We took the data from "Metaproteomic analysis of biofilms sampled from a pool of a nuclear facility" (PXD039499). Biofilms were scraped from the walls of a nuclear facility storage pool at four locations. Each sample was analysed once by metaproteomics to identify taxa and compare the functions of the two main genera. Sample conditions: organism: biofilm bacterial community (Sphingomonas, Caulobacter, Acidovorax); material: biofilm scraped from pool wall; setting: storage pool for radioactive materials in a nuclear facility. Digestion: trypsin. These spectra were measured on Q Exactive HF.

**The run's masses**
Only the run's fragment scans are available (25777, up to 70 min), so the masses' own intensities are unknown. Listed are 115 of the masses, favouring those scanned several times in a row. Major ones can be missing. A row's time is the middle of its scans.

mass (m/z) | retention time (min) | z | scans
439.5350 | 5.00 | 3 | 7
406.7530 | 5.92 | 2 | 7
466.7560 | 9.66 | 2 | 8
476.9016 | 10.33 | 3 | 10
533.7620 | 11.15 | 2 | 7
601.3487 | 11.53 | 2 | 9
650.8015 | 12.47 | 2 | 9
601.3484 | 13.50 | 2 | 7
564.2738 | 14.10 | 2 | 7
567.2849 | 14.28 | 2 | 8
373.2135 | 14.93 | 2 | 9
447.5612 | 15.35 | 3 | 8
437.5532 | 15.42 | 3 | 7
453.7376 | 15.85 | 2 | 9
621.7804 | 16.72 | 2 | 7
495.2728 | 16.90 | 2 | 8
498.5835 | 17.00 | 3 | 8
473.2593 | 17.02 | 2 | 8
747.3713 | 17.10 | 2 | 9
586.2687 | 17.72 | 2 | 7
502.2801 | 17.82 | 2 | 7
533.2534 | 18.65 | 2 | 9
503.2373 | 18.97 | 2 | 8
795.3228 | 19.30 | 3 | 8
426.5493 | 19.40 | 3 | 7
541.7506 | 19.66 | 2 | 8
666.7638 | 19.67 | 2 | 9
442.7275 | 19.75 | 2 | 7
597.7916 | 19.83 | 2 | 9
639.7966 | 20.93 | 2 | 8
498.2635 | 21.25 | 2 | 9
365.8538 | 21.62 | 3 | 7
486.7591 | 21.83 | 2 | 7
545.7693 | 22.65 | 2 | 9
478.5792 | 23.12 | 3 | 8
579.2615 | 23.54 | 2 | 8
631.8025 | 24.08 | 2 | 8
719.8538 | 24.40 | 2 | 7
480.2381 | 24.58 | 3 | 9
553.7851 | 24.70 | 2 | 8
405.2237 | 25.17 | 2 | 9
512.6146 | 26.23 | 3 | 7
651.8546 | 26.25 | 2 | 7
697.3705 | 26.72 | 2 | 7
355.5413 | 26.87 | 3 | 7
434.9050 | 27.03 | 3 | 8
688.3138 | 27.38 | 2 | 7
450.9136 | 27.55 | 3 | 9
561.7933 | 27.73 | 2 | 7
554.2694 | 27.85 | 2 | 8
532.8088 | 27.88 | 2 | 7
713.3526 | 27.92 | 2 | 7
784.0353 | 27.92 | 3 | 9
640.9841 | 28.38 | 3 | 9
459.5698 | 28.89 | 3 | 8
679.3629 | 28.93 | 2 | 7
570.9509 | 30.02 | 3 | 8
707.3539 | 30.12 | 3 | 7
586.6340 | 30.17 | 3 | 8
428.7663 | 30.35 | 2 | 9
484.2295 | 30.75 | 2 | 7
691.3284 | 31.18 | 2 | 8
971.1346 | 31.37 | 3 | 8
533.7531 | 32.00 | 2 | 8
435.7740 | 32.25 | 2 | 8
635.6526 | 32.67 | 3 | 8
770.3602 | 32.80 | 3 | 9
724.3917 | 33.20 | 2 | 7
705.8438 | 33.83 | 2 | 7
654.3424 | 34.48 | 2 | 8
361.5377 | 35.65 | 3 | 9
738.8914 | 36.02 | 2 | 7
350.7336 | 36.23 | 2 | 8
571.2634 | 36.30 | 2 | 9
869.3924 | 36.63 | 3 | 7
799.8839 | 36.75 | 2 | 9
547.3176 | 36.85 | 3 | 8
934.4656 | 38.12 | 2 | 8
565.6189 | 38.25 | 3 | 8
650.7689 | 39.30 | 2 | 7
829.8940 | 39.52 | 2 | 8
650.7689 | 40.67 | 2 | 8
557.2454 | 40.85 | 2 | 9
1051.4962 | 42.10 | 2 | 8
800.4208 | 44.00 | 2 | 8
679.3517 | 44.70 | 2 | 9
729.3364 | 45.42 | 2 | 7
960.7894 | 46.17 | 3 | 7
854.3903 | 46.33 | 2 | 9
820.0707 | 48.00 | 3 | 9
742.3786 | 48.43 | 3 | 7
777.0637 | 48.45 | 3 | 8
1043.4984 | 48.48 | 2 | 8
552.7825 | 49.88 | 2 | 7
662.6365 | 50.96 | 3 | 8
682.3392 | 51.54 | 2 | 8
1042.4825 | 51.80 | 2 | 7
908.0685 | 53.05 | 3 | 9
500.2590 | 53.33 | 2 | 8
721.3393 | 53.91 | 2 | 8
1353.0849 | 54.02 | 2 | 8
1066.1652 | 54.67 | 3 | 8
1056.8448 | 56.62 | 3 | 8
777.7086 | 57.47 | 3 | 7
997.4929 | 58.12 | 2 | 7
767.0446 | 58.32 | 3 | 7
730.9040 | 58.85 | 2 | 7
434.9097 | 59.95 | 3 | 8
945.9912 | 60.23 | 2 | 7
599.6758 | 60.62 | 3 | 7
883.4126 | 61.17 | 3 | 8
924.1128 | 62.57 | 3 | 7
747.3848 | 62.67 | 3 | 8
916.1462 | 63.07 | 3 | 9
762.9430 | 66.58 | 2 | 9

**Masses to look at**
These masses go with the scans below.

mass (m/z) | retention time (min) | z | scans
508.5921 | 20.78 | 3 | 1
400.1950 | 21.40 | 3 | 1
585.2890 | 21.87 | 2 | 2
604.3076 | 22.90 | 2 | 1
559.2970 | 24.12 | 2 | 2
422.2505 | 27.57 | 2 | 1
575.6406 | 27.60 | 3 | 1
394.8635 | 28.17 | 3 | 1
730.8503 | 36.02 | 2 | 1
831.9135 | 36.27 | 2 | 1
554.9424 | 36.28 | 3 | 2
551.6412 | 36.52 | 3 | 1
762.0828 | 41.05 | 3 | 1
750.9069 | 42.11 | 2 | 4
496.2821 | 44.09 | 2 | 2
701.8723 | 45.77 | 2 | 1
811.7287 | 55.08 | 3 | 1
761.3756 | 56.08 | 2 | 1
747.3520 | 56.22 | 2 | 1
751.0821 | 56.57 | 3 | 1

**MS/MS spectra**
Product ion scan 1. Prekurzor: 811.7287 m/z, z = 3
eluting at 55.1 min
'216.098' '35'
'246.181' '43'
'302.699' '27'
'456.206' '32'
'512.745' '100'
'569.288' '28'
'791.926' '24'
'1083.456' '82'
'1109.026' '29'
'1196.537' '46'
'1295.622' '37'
Assignment: KAC(+57.02)DEHGLLLVLDEVQC(+57.02)GYGR via the M+1 peak, very likely, 90%
Identified fragments:
| m/z | ion |
|---|---|
| 456.206 | b8++ |
| 512.745 | b9++ |
| 569.288 | b10++ |
| 1083.456 | y9 |
| 1196.537 | y10 |
| 1295.622 | y11 |

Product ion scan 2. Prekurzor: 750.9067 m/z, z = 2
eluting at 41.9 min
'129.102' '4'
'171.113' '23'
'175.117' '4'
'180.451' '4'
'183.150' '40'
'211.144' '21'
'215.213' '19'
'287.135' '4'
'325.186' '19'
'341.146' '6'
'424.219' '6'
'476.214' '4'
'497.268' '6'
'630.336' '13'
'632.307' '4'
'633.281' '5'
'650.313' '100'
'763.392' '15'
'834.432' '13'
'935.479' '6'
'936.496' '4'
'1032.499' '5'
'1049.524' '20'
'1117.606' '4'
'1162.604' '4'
Assignment: LGAPINTAIPENYK, near certain, 99%
Identified fragments:
| m/z | ion |
|---|---|
| 129.102 | y1-H2O |
| 171.113 | b2 |
| 183.150 | internal PI-CO |
| 211.144 | internal PI |
| 287.135 | internal NTA |
| 325.186 | internal PIN |
| 341.146 | internal PEN |
| 424.219 | y3 |
| 497.268 | internal PINTA |
| 630.336 | y11++ |
| 632.307 | y5-H2O |
| 633.281 | y5-NH3 |
| 650.313 | y5 |
| 763.392 | y6 |
| 834.432 | y7 |
| 935.479 | y8 |
| 1032.499 | y9-NH3 |
| 1049.524 | y9 |
| 1162.604 | y10 |

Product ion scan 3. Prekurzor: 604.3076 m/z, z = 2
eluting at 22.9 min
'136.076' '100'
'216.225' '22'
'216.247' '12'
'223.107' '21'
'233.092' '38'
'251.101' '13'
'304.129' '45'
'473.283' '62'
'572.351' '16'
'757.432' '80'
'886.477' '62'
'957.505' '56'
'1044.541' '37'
Assignment: YSAEGQVGIQR, near certain, 99%
Identified fragments:
| m/z | ion |
|---|---|
| 136.076 | Imm-Y |
| 223.107 | a2 |
| 233.092 | b2-H2O |
| 251.101 | b2 |
| 304.129 | b3-H2O |
| 473.283 | y4 |
| 572.351 | y5 |
| 757.432 | y7 |
| 886.477 | y8 |
| 957.505 | y9 |
| 1044.541 | y10 |

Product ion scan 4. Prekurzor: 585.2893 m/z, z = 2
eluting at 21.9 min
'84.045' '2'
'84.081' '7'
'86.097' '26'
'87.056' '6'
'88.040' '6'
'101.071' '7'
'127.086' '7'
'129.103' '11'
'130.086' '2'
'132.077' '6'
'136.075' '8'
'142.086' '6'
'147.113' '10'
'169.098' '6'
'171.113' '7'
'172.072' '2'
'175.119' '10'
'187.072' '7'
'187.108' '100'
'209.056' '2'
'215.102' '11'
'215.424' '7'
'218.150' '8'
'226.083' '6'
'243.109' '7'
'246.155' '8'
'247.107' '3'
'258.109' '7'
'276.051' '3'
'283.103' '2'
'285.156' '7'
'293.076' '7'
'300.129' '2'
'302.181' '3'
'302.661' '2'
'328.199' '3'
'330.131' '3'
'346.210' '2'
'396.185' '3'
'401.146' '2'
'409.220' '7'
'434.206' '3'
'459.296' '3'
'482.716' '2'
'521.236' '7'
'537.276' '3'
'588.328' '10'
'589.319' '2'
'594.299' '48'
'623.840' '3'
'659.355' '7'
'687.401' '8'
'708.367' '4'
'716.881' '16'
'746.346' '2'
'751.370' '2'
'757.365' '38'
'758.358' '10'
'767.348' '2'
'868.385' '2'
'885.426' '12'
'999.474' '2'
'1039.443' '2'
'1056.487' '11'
Assignment: LGNQYGQYAR, near certain, 99%
Identified fragments:
| m/z | ion |
|---|---|
| 84.045 | Imm-Q-NH3 |
| 86.097 | Imm-L/I |
| 87.056 | Imm-N |
| 101.071 | Imm-Q |
| 136.075 | Imm-Y |
| 171.113 | b2 |
| 175.119 | y1 |
| 246.155 | y2 |
| 285.156 | b3 |
| 300.129 | internal GNQ |
| 396.185 | b4-NH3 |
| 409.220 | y3 |
| 537.276 | y4 |
| 594.299 | y5 |
| 757.365 | y6 |
| 868.385 | y7-NH3 |
| 885.426 | y7 |
| 999.474 | y8 |
| 1056.487 | y9 |

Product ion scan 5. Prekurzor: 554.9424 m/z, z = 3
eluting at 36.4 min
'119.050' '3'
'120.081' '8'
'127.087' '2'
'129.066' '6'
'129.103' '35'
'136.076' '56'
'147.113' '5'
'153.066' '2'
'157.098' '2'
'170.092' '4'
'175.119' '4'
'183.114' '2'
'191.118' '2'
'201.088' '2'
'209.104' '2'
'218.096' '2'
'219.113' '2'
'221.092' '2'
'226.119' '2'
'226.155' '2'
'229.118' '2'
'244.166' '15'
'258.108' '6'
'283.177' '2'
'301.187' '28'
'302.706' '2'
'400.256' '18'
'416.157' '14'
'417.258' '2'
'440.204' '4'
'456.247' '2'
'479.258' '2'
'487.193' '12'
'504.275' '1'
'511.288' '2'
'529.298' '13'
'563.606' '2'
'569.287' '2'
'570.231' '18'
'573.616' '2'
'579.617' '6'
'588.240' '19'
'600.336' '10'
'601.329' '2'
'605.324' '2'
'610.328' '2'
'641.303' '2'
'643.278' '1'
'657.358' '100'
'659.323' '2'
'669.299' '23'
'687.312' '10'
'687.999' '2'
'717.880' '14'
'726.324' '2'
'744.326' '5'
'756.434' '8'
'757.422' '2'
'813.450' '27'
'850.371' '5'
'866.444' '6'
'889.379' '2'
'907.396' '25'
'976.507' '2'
Assignment: DYHATVYGVGAEVGPK, near certain, 99%
Identified fragments:
| m/z | ion |
|---|---|
| 129.066 | internal GA |
| 129.103 | y1-H2O |
| 136.076 | Imm-Y |
| 147.113 | y1 |
| 157.098 | internal GV |
| 201.088 | internal AE |
| 209.104 | internal HA |
| 221.092 | internal YG |
| 226.155 | y2-H2O |
| 229.118 | internal EV |
| 244.166 | y2 |
| 258.108 | internal GAE |
| 283.177 | y3-H2O |
| 301.187 | y3 |
| 400.256 | y4 |
| 416.157 | b3 |
| 487.193 | b4 |
| 511.288 | y5-H2O |
| 529.298 | y5 |
| 570.231 | b5-H2O |
| 588.240 | b5 |
| 600.336 | y6 |
| 657.358 | y7 |
| 669.299 | b6-H2O |
| 687.312 | b6 |
| 756.434 | y8 |
| 813.450 | y9 |
| 850.371 | b7 |
| 889.379 | b8-H2O |
| 907.396 | b8 |
| 976.507 | y10 |

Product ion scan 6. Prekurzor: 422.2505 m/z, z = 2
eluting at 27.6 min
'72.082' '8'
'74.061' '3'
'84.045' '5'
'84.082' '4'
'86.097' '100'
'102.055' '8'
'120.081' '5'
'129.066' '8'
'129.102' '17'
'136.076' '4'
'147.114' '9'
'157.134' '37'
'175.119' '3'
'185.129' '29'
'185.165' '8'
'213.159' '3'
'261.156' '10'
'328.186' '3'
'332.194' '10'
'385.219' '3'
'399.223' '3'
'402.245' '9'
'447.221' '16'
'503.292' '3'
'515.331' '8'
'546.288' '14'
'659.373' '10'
Assignment: LALVDANK, near certain, 99%
Identified fragments:
| m/z | ion |
|---|---|
| 72.082 | Imm-V |
| 84.082 | Imm-K-NH3 |
| 86.097 | Imm-L/I |
| 129.102 | y1-H2O |
| 147.114 | y1 |
| 157.134 | a2 |
| 185.129 | b2 |
| 185.165 | internal LV-CO |
| 213.159 | internal LV |
| 261.156 | y2 |
| 328.186 | internal LVD |
| 332.194 | y3 |
| 399.223 | internal ALVD |
| 447.221 | y4 |
| 546.288 | y5 |
| 659.373 | y6 |

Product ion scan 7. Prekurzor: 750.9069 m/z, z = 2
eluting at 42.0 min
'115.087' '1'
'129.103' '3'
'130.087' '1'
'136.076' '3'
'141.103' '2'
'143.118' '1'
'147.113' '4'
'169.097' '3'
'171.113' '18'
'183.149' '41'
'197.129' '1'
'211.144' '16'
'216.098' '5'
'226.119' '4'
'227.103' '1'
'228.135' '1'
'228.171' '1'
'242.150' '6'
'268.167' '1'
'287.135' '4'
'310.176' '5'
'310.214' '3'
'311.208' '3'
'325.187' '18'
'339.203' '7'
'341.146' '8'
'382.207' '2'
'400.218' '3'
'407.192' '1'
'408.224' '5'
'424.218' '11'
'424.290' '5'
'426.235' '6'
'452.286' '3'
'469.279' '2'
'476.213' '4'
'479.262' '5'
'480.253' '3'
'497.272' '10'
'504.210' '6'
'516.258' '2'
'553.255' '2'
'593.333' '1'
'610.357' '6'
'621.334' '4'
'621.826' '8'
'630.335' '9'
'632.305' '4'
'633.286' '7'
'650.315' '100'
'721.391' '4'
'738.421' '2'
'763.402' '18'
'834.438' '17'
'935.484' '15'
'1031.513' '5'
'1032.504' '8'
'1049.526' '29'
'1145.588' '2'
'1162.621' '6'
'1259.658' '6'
The same precursor as scan 2 and at about the same time. The peaks in common include scan 2's y3, y5, y6, y7, y8, y9, y10 and y11++.
Assignment: LGAPINTAIPENYK, near certain, 99%
Identified fragments:
| m/z | ion |
|---|---|
| 129.103 | y1-H2O |
| 130.087 | y1-NH3 |
| 136.076 | Imm-Y |
| 141.103 | internal AP-CO |
| 143.118 | a2 |
| 147.113 | y1 |
| 169.097 | internal AP |
| 171.113 | b2 |
| 183.149 | internal PI-CO |
| 211.144 | internal PI |
| 216.098 | internal NT |
| 226.119 | internal GAP |
| 227.103 | internal PE |
| 228.135 | internal IN |
| 242.150 | b3 |
| 287.135 | internal NTA |
| 310.176 | y2 |
| 311.208 | a4 |
| 325.187 | internal PIN |
| 339.203 | b4 |
| 341.146 | internal PEN |
| 400.218 | internal INTA |
| 407.192 | y3-NH3 |
| 424.218 | y3 |
| 424.290 | a5 |
| 426.235 | internal PINT |
| 452.286 | b5 |
| 497.272 | internal PINTA |
| 504.210 | internal PENY |
| 516.258 | y9-H2O++ |
| 553.255 | y4 |
| 610.357 | internal PINTAI |
| 621.334 | y11-H2O++ |
| 621.826 | y11-NH3++ |
| 630.335 | y11++ |
| 632.305 | y5-H2O |
| 633.286 | y5-NH3 |
| 650.315 | y5 |
| 721.391 | b8-NH3 |
| 738.421 | b8 |
| 763.402 | y6 |
| 834.438 | y7 |
| 935.484 | y8 |
| 1031.513 | y9-H2O |
| 1032.504 | y9-NH3 |
| 1049.526 | y9 |
| 1145.588 | y10-NH3 |
| 1162.621 | y10 |
| 1259.658 | y11 |

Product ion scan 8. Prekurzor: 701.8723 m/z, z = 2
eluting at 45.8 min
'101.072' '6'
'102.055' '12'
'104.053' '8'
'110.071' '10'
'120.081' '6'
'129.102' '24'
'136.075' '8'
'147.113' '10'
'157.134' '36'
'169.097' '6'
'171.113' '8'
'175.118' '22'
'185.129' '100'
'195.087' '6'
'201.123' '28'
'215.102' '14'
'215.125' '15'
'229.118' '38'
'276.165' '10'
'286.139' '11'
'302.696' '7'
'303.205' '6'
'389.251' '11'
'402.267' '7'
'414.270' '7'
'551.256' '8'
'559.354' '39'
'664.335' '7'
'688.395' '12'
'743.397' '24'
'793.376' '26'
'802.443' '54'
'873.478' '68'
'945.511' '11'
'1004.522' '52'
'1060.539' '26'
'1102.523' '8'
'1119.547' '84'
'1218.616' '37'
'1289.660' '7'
Assignment: IAVDMANEGLITR, near certain, 99%
Identified fragments:
| m/z | ion |
|---|---|
| 102.055 | Imm-E |
| 104.053 | Imm-M |
| 157.134 | a2 |
| 171.113 | internal AV |
| 175.118 | y1 |
| 185.129 | b2 |
| 215.102 | internal VD |
| 276.165 | y2 |
| 286.139 | internal AVD |
| 389.251 | y3 |
| 559.354 | y5 |
| 688.395 | y6 |
| 802.443 | y7 |
| 873.478 | y8 |
| 1004.522 | y9 |
| 1102.523 | y10-NH3 |
| 1119.547 | y10 |
| 1218.616 | y11 |
| 1289.660 | y12 |

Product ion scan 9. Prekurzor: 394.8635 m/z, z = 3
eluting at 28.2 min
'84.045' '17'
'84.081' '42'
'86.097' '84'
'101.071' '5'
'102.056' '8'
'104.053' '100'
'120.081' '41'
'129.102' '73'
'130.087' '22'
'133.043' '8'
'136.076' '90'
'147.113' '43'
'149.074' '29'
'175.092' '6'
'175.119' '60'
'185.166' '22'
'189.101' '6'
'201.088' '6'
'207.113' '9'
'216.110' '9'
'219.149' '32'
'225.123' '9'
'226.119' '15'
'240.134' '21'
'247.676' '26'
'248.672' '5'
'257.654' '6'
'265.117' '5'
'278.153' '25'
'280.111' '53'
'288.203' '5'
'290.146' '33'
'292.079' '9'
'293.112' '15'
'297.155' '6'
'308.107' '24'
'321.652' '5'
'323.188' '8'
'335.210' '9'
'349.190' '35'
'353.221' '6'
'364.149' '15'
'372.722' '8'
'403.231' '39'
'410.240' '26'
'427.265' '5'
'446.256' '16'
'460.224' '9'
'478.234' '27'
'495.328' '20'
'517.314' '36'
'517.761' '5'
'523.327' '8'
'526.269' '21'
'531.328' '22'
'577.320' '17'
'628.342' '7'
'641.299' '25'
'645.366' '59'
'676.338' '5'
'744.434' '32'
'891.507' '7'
Assignment: MC(+57.02)FVNKLDR, near certain, 99%
Identified fragments:
| m/z | ion |
|---|---|
| 84.081 | Imm-K-NH3 |
| 86.097 | Imm-L/I |
| 104.053 | Imm-M |
| 120.081 | Imm-F |
| 133.043 | Imm-C(cam) |
| 175.119 | y1 |
| 257.654 | y4-NH3++ |
| 290.146 | y2 |
| 292.079 | b2 |
| 323.188 | y5++ |
| 372.722 | y6++ |
| 403.231 | y3 |
| 446.256 | y7++ |
| 517.761 | y8-NH3++ |
| 526.269 | y8++ |
| 531.328 | y4 |
| 628.342 | y5-NH3 |
| 645.366 | y5 |
| 744.434 | y6 |
| 891.507 | y7 |

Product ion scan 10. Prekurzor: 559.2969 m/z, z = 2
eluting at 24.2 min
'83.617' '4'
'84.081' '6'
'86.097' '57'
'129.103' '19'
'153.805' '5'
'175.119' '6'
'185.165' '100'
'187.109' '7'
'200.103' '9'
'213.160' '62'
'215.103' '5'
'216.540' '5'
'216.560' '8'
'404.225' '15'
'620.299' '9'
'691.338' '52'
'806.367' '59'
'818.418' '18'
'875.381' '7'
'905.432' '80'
Assignment: LVVDATDTQR, near certain, 99%
Identified fragments:
| m/z | ion |
|---|---|
| 86.097 | Imm-L/I |
| 175.119 | y1 |
| 185.165 | a2 |
| 187.109 | internal VD-CO |
| 213.160 | b2 |
| 215.103 | internal VD |
| 404.225 | y3 |
| 620.299 | y5 |
| 691.338 | y6 |
| 806.367 | y7 |
| 905.432 | y8 |

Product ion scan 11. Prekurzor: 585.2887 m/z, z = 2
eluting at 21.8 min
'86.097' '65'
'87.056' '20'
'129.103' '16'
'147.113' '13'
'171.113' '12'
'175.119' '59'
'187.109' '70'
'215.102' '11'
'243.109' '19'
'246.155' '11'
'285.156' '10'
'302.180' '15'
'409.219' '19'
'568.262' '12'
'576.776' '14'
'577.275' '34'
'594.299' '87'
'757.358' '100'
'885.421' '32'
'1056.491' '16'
The same precursor as scan 4 and at about the same time. Recurring here: that scan's b3, y1, y2, y3, y5, y6, y7 and y9.
Assignment: LGNQYGQYAR, near certain, 99%
Identified fragments:
| m/z | ion |
|---|---|
| 86.097 | Imm-L/I |
| 87.056 | Imm-N |
| 171.113 | b2 |
| 175.119 | y1 |
| 243.109 | internal NQ |
| 246.155 | y2 |
| 285.156 | b3 |
| 409.219 | y3 |
| 576.776 | prec-NH3++ |
| 577.275 | y5-NH3 |
| 594.299 | y5 |
| 757.358 | y6 |
| 885.421 | y7 |
| 1056.491 | y9 |

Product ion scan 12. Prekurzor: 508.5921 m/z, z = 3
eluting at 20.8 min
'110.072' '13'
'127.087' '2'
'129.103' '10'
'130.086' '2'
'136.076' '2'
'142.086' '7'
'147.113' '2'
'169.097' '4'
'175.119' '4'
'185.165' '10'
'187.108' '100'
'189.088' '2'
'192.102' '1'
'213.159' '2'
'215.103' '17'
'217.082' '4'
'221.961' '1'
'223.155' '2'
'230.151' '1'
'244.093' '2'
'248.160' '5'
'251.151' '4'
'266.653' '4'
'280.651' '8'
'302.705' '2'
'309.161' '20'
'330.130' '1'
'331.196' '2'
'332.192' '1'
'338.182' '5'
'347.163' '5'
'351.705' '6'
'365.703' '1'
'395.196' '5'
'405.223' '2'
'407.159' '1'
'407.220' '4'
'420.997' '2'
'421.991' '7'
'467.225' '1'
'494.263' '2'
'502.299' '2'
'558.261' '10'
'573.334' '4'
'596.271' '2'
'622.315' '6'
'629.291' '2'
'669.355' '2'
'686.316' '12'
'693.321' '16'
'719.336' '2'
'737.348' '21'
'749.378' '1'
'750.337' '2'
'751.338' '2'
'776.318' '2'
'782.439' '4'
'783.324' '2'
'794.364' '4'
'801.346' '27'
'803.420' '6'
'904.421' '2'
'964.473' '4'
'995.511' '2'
Assignment: HLATHGLTPEEYR, near certain, 99%
Identified fragments:
| m/z | ion |
|---|---|
| 110.072 | Imm-H |
| 136.076 | Imm-Y |
| 175.119 | y1 |
| 223.155 | a2 |
| 251.151 | b2 |
| 280.651 | b5++ |
| 309.161 | b6++ |
| 338.182 | y2 |
| 347.163 | y5++ |
| 365.703 | b7++ |
| 405.223 | b4-H2O |
| 407.220 | b8-H2O++ |
| 467.225 | y3 |
| 596.271 | y4 |
| 693.321 | y5 |
| 794.364 | y6 |
| 964.473 | y8 |
Further peaks fit a co-eluting peptide: DVDGAYM(+15.99)TK (2+), giving y1 147.113, b2 215.103, y2 248.160, b3 330.130, y3 395.196, y4 558.261, y6 686.316, y7 801.346

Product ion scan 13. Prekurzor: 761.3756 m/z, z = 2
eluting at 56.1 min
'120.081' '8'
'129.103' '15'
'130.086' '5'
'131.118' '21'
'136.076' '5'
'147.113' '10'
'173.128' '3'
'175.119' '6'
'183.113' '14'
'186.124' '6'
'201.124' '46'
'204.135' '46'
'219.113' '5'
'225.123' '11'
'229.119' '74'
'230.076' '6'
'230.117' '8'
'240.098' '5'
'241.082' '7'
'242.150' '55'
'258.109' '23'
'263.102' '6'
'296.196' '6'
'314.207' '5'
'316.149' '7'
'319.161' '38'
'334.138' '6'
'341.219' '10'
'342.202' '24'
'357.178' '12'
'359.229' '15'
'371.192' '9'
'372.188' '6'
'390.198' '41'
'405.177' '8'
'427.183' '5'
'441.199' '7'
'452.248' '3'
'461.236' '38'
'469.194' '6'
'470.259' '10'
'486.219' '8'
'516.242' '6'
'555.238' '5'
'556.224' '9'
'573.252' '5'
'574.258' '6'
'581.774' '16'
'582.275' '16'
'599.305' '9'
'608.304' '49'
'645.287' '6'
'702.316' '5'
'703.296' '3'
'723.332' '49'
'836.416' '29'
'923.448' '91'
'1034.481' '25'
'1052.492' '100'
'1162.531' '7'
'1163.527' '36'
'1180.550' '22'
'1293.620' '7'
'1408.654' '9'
Assignment: LDLQESLDFAADGK, near certain, 99%
Identified fragments:
| m/z | ion |
|---|---|
| 120.081 | Imm-F |
| 129.103 | y1-H2O |
| 130.086 | y1-NH3 |
| 147.113 | y1 |
| 186.124 | y2-H2O |
| 201.124 | a2 |
| 204.135 | y2 |
| 219.113 | internal FA |
| 229.119 | b2 |
| 240.098 | internal QE-H2O |
| 242.150 | internal LQ |
| 258.109 | internal QE |
| 263.102 | internal DF |
| 314.207 | a3 |
| 316.149 | internal SLD |
| 319.161 | y3 |
| 334.138 | internal DFA |
| 342.202 | b3 |
| 357.178 | internal DLQ |
| 371.192 | internal LQE |
| 372.188 | y4-H2O |
| 390.198 | y4 |
| 405.177 | internal DFAA |
| 452.248 | b4-H2O |
| 461.236 | y5 |
| 470.259 | b4 |
| 486.219 | internal DLQE |
| 581.774 | y11-H2O++ |
| 582.275 | b5-NH3 |
| 599.305 | b5 |
| 608.304 | y6 |
| 723.332 | y7 |
| 836.416 | y8 |
| 923.448 | y9 |
| 1034.481 | y10-H2O |
| 1052.492 | y10 |
| 1162.531 | y11-H2O |
| 1163.527 | y11-NH3 |
| 1180.550 | y11 |
| 1408.654 | y13 |

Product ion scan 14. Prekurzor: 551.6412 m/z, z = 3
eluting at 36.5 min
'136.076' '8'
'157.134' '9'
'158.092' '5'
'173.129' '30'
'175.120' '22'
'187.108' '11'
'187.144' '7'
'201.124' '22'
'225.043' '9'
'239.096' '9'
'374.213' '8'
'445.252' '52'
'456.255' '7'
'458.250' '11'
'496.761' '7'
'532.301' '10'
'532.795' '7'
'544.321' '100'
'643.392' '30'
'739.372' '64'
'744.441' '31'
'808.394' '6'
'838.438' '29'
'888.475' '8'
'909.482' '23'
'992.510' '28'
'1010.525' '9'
Assignment: LADRPADVATVVAQAR, near certain, 99%
Identified fragments:
| m/z | ion |
|---|---|
| 157.134 | a2 |
| 158.092 | y1-NH3 |
| 173.129 | internal TV-CO |
| 175.120 | y1 |
| 201.124 | internal TV |
| 374.213 | y3 |
| 445.252 | y4 |
| 456.255 | b4 |
| 496.761 | b10-H2O++ |
| 544.321 | y5 |
| 643.392 | y6 |
| 739.372 | b7 |
| 744.441 | y7 |
| 838.438 | b8 |
| 909.482 | b9 |
| 992.510 | b10-H2O |
| 1010.525 | b10 |

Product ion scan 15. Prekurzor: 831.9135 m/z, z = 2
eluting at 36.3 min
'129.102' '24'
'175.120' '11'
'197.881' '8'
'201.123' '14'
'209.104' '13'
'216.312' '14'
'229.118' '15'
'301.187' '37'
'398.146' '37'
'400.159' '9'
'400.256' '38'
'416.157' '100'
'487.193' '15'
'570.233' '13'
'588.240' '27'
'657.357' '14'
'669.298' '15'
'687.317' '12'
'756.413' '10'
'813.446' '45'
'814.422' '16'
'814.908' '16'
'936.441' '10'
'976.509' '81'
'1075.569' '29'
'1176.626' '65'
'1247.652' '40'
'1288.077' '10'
Same neutral mass as scan 5, at another charge and at about the same time. Recurring here: scan 5's b3, b4, b5, y3, y4, y7, y9 and y10.
Assignment: DYHATVYGVGAEVGPK, near certain, 99%
Identified fragments:
| m/z | ion |
|---|---|
| 129.102 | y1-H2O |
| 201.123 | internal TV |
| 209.104 | internal HA |
| 229.118 | internal EV |
| 301.187 | y3 |
| 398.146 | b3-H2O |
| 400.256 | y4 |
| 416.157 | b3 |
| 487.193 | b4 |
| 570.233 | b5-H2O |
| 588.240 | b5 |
| 657.357 | y7 |
| 669.298 | b6-H2O |
| 813.446 | y9 |
| 976.509 | y10 |
| 1075.569 | y11 |
| 1176.626 | y12 |
| 1247.652 | y13 |

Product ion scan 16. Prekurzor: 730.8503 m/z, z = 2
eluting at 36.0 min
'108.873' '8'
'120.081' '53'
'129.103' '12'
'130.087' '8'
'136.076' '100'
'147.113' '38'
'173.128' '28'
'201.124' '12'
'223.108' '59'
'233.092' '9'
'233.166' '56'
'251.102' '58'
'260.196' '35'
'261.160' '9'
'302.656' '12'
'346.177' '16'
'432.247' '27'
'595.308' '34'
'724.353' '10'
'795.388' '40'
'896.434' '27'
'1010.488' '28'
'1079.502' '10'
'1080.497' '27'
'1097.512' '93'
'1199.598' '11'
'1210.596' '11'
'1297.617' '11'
Assignment: YSISNTAEYGDIK, near certain, 99%
Identified fragments:
| m/z | ion |
|---|---|
| 129.103 | y1-H2O |
| 130.087 | y1-NH3 |
| 136.076 | Imm-Y |
| 147.113 | y1 |
| 173.128 | internal SI-CO |
| 201.124 | internal SI |
| 223.108 | a2 |
| 233.092 | b2-H2O |
| 251.102 | b2 |
| 260.196 | y2 |
| 346.177 | b3-H2O |
| 432.247 | y4 |
| 595.308 | y5 |
| 724.353 | y6 |
| 795.388 | y7 |
| 896.434 | y8 |
| 1010.488 | y9 |
| 1079.502 | y10-H2O |
| 1080.497 | y10-NH3 |
| 1097.512 | y10 |
| 1210.596 | y11 |
| 1297.617 | y12 |

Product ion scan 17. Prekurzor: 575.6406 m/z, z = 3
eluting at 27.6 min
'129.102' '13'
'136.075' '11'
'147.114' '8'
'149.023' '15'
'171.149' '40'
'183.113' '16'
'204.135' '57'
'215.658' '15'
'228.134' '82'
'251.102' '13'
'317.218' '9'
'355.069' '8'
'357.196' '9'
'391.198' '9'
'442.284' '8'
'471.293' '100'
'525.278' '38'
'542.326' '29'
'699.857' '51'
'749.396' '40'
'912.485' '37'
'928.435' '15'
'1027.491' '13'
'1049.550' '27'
Assignment: GAVVSYVHNQQAPGLGK, near certain, 99%
Identified fragments:
| m/z | ion |
|---|---|
| 129.102 | y1-H2O |
| 136.075 | Imm-Y |
| 147.114 | y1 |
| 204.135 | y2 |
| 228.134 | b3 |
| 251.102 | internal SY |
| 317.218 | y3 |
| 471.293 | y5 |
| 525.278 | y10++ |
| 542.326 | y6 |
| 699.857 | y13++ |
| 749.396 | y14++ |
| 912.485 | y9 |
| 1049.550 | y10 |

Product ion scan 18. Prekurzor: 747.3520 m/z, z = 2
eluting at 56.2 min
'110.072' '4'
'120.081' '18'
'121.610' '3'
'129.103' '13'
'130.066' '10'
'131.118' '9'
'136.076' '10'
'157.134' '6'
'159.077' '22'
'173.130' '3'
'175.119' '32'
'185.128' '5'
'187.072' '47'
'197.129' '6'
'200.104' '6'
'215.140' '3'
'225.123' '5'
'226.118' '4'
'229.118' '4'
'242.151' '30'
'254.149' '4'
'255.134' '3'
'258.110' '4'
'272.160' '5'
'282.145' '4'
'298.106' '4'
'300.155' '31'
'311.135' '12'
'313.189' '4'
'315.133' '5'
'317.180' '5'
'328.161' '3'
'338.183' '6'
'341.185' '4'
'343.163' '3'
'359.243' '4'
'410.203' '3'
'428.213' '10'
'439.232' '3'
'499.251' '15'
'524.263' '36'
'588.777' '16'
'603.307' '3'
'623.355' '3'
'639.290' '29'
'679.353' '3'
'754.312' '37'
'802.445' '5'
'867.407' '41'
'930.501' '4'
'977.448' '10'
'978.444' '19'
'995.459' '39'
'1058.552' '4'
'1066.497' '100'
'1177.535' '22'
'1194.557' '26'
Assignment: DALQAQIDDWYR, near certain, 99%
Identified fragments:
| m/z | ion |
|---|---|
| 136.076 | Imm-Y |
| 157.134 | internal AL-CO |
| 159.077 | a2 |
| 175.119 | y1 |
| 185.128 | internal AL |
| 187.072 | b2 |
| 200.104 | internal QA |
| 229.118 | internal ID |
| 242.151 | internal LQ |
| 272.160 | a3 |
| 282.145 | b3-H2O |
| 300.155 | b3 |
| 313.189 | internal ALQ |
| 328.161 | internal QAQ |
| 338.183 | y2 |
| 410.203 | b4-H2O |
| 428.213 | b4 |
| 499.251 | b5 |
| 524.263 | y3 |
| 588.777 | y9-H2O++ |
| 639.290 | y4 |
| 754.312 | y5 |
| 867.407 | y6 |
| 977.448 | y7-H2O |
| 995.459 | y7 |
| 1066.497 | y8 |
| 1177.535 | y9-NH3 |
| 1194.557 | y9 |

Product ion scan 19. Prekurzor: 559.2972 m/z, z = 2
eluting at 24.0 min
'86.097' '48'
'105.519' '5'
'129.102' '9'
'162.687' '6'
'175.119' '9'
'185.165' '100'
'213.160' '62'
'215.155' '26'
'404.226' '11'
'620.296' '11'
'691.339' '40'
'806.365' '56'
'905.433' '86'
The same precursor as scan 10 and at about the same time. Shared peaks include scan 10's b2, y1, y3, y5, y6, y7 and y8.
Assignment: LVVDATDTQR, near certain, 99%
Identified fragments:
| m/z | ion |
|---|---|
| 86.097 | Imm-L/I |
| 175.119 | y1 |
| 185.165 | a2 |
| 213.160 | b2 |
| 404.226 | y3 |
| 620.296 | y5 |
| 691.339 | y6 |
| 806.365 | y7 |
| 905.433 | y8 |

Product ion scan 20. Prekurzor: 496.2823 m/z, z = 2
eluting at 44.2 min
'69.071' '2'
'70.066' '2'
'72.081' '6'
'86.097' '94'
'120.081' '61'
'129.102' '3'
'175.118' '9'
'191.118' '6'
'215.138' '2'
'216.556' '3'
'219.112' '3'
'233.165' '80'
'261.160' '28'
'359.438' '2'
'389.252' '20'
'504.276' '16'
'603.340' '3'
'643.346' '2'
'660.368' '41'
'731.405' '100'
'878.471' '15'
Assignment: IFAGVDLTR, near certain, 99%
Identified fragments:
| m/z | ion |
|---|---|
| 72.081 | Imm-V |
| 86.097 | Imm-L/I |
| 120.081 | Imm-F |
| 175.118 | y1 |
| 191.118 | internal FA-CO |
| 215.138 | internal LT |
| 219.112 | internal FA |
| 233.165 | a2 |
| 261.160 | b2 |
| 389.252 | y3 |
| 504.276 | y4 |
| 603.340 | y5 |
| 643.346 | y6-NH3 |
| 660.368 | y6 |
| 731.405 | y7 |
| 878.471 | y8 |

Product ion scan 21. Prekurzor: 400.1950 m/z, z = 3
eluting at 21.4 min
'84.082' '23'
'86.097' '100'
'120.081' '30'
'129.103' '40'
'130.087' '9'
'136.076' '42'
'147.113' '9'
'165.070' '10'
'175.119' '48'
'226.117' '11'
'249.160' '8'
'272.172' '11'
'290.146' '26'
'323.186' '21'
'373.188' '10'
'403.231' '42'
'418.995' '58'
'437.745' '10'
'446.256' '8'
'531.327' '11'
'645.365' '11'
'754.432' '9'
Relative to scan 9, this peptide measures about 15.99 Da heavier. Shared peaks include scan 9's y1, y2, y3, y4, y5, y5++ and y7++.
Assignment: M(+15.99)C(+57.02)FVNKLDR, near certain, 99%
Identified fragments:
| m/z | ion |
|---|---|
| 84.082 | Imm-K-NH3 |
| 86.097 | Imm-L/I |
| 120.081 | Imm-F |
| 175.119 | y1 |
| 290.146 | y2 |
| 323.186 | y5++ |
| 403.231 | y3 |
| 437.745 | y7-NH3++ |
| 446.256 | y7++ |
| 531.327 | y4 |
| 645.365 | y5 |

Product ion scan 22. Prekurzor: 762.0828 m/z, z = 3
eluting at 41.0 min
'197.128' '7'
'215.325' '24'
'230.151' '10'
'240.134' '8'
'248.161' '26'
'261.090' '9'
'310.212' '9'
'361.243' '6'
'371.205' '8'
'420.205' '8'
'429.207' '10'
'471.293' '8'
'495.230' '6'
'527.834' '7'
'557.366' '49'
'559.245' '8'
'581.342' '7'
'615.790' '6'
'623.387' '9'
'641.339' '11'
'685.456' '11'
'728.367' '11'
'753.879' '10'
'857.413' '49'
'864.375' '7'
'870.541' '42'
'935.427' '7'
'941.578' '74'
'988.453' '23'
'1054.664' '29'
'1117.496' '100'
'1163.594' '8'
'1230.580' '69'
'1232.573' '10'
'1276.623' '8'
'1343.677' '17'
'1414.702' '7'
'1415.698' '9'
Assignment: RVDQAASEMELIAGQKPVITK, near certain, 99%
Identified fragments:
| m/z | ion |
|---|---|
| 197.128 | internal PV |
| 230.151 | y2-H2O |
| 248.161 | y2 |
| 261.090 | internal EM |
| 310.212 | internal PVI |
| 361.243 | y3 |
| 371.205 | b3 |
| 420.205 | b8-H2O++ |
| 429.207 | b8++ |
| 471.293 | y9++ |
| 527.834 | y10++ |
| 557.366 | y5 |
| 615.790 | b11++ |
| 641.339 | b6 |
| 685.456 | y6 |
| 728.367 | b7 |
| 857.413 | b8 |
| 870.541 | y8 |
| 941.578 | y9 |
| 988.453 | b9 |
| 1054.664 | y10 |
| 1117.496 | b10 |
| 1230.580 | b11 |
| 1414.702 | b13 |
| 1415.698 | b13 iso1 |

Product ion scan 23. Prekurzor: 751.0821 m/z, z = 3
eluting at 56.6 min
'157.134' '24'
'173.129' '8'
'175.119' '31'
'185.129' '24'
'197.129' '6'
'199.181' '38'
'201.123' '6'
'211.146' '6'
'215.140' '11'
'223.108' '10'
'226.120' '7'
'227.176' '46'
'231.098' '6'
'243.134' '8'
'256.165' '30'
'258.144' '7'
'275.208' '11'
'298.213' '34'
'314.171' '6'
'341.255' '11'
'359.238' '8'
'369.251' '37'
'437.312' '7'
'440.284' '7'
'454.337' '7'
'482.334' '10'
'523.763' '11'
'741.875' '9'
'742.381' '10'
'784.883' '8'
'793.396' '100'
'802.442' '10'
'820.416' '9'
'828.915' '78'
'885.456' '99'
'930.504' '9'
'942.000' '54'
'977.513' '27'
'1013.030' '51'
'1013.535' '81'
Assignment: LLAALLAPVEVDEGDRELATR, very likely, 90%
Identified fragments:
| m/z | ion |
|---|---|
| 157.134 | internal LA-CO |
| 175.119 | y1 |
| 185.129 | internal LA |
| 197.129 | internal PV |
| 199.181 | a2 |
| 215.140 | internal EL-CO |
| 227.176 | b2 |
| 243.134 | internal EL |
| 256.165 | internal LAA |
| 298.213 | b3 |
| 314.171 | internal ELA |
| 341.255 | a4 |
| 369.251 | b4 |
| 454.337 | a5 |
| 482.334 | b5 |
| 523.763 | y9++ |
| 784.883 | y14-NH3++ |
| 793.396 | y14++ |
| 828.915 | y15++ |
| 885.456 | y16++ |
| 942.000 | y17++ |
| 977.513 | y18++ |
| 1013.030 | y19++ |
| 1013.535 | y19++ iso1 |

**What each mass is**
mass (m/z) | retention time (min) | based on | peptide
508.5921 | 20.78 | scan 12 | HLATHGLTPEEYR
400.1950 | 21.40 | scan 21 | M(+15.99)C(+57.02)FVNKLDR
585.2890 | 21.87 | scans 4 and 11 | LGNQYGQYAR
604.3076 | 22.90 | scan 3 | YSAEGQVGIQR
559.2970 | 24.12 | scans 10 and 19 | LVVDATDTQR
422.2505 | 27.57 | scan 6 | LALVDANK
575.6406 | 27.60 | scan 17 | GAVVSYVHNQQAPGLGK
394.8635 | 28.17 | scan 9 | MC(+57.02)FVNKLDR
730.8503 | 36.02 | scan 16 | YSISNTAEYGDIK
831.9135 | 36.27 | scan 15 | DYHATVYGVGAEVGPK
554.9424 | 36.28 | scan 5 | DYHATVYGVGAEVGPK
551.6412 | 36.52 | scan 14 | LADRPADVATVVAQAR
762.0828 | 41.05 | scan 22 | RVDQAASEMELIAGQKPVITK
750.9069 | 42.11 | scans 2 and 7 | LGAPINTAIPENYK
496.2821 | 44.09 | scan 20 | IFAGVDLTR
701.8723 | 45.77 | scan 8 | IAVDMANEGLITR
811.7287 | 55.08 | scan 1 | KAC(+57.02)DEHGLLLVLDEVQC(+57.02)GYGR via the M+1 peak
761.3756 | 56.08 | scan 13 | LDLQESLDFAADGK
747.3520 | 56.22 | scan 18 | DALQAQIDDWYR
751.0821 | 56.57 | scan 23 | LLAALLAPVEVDEGDRELATR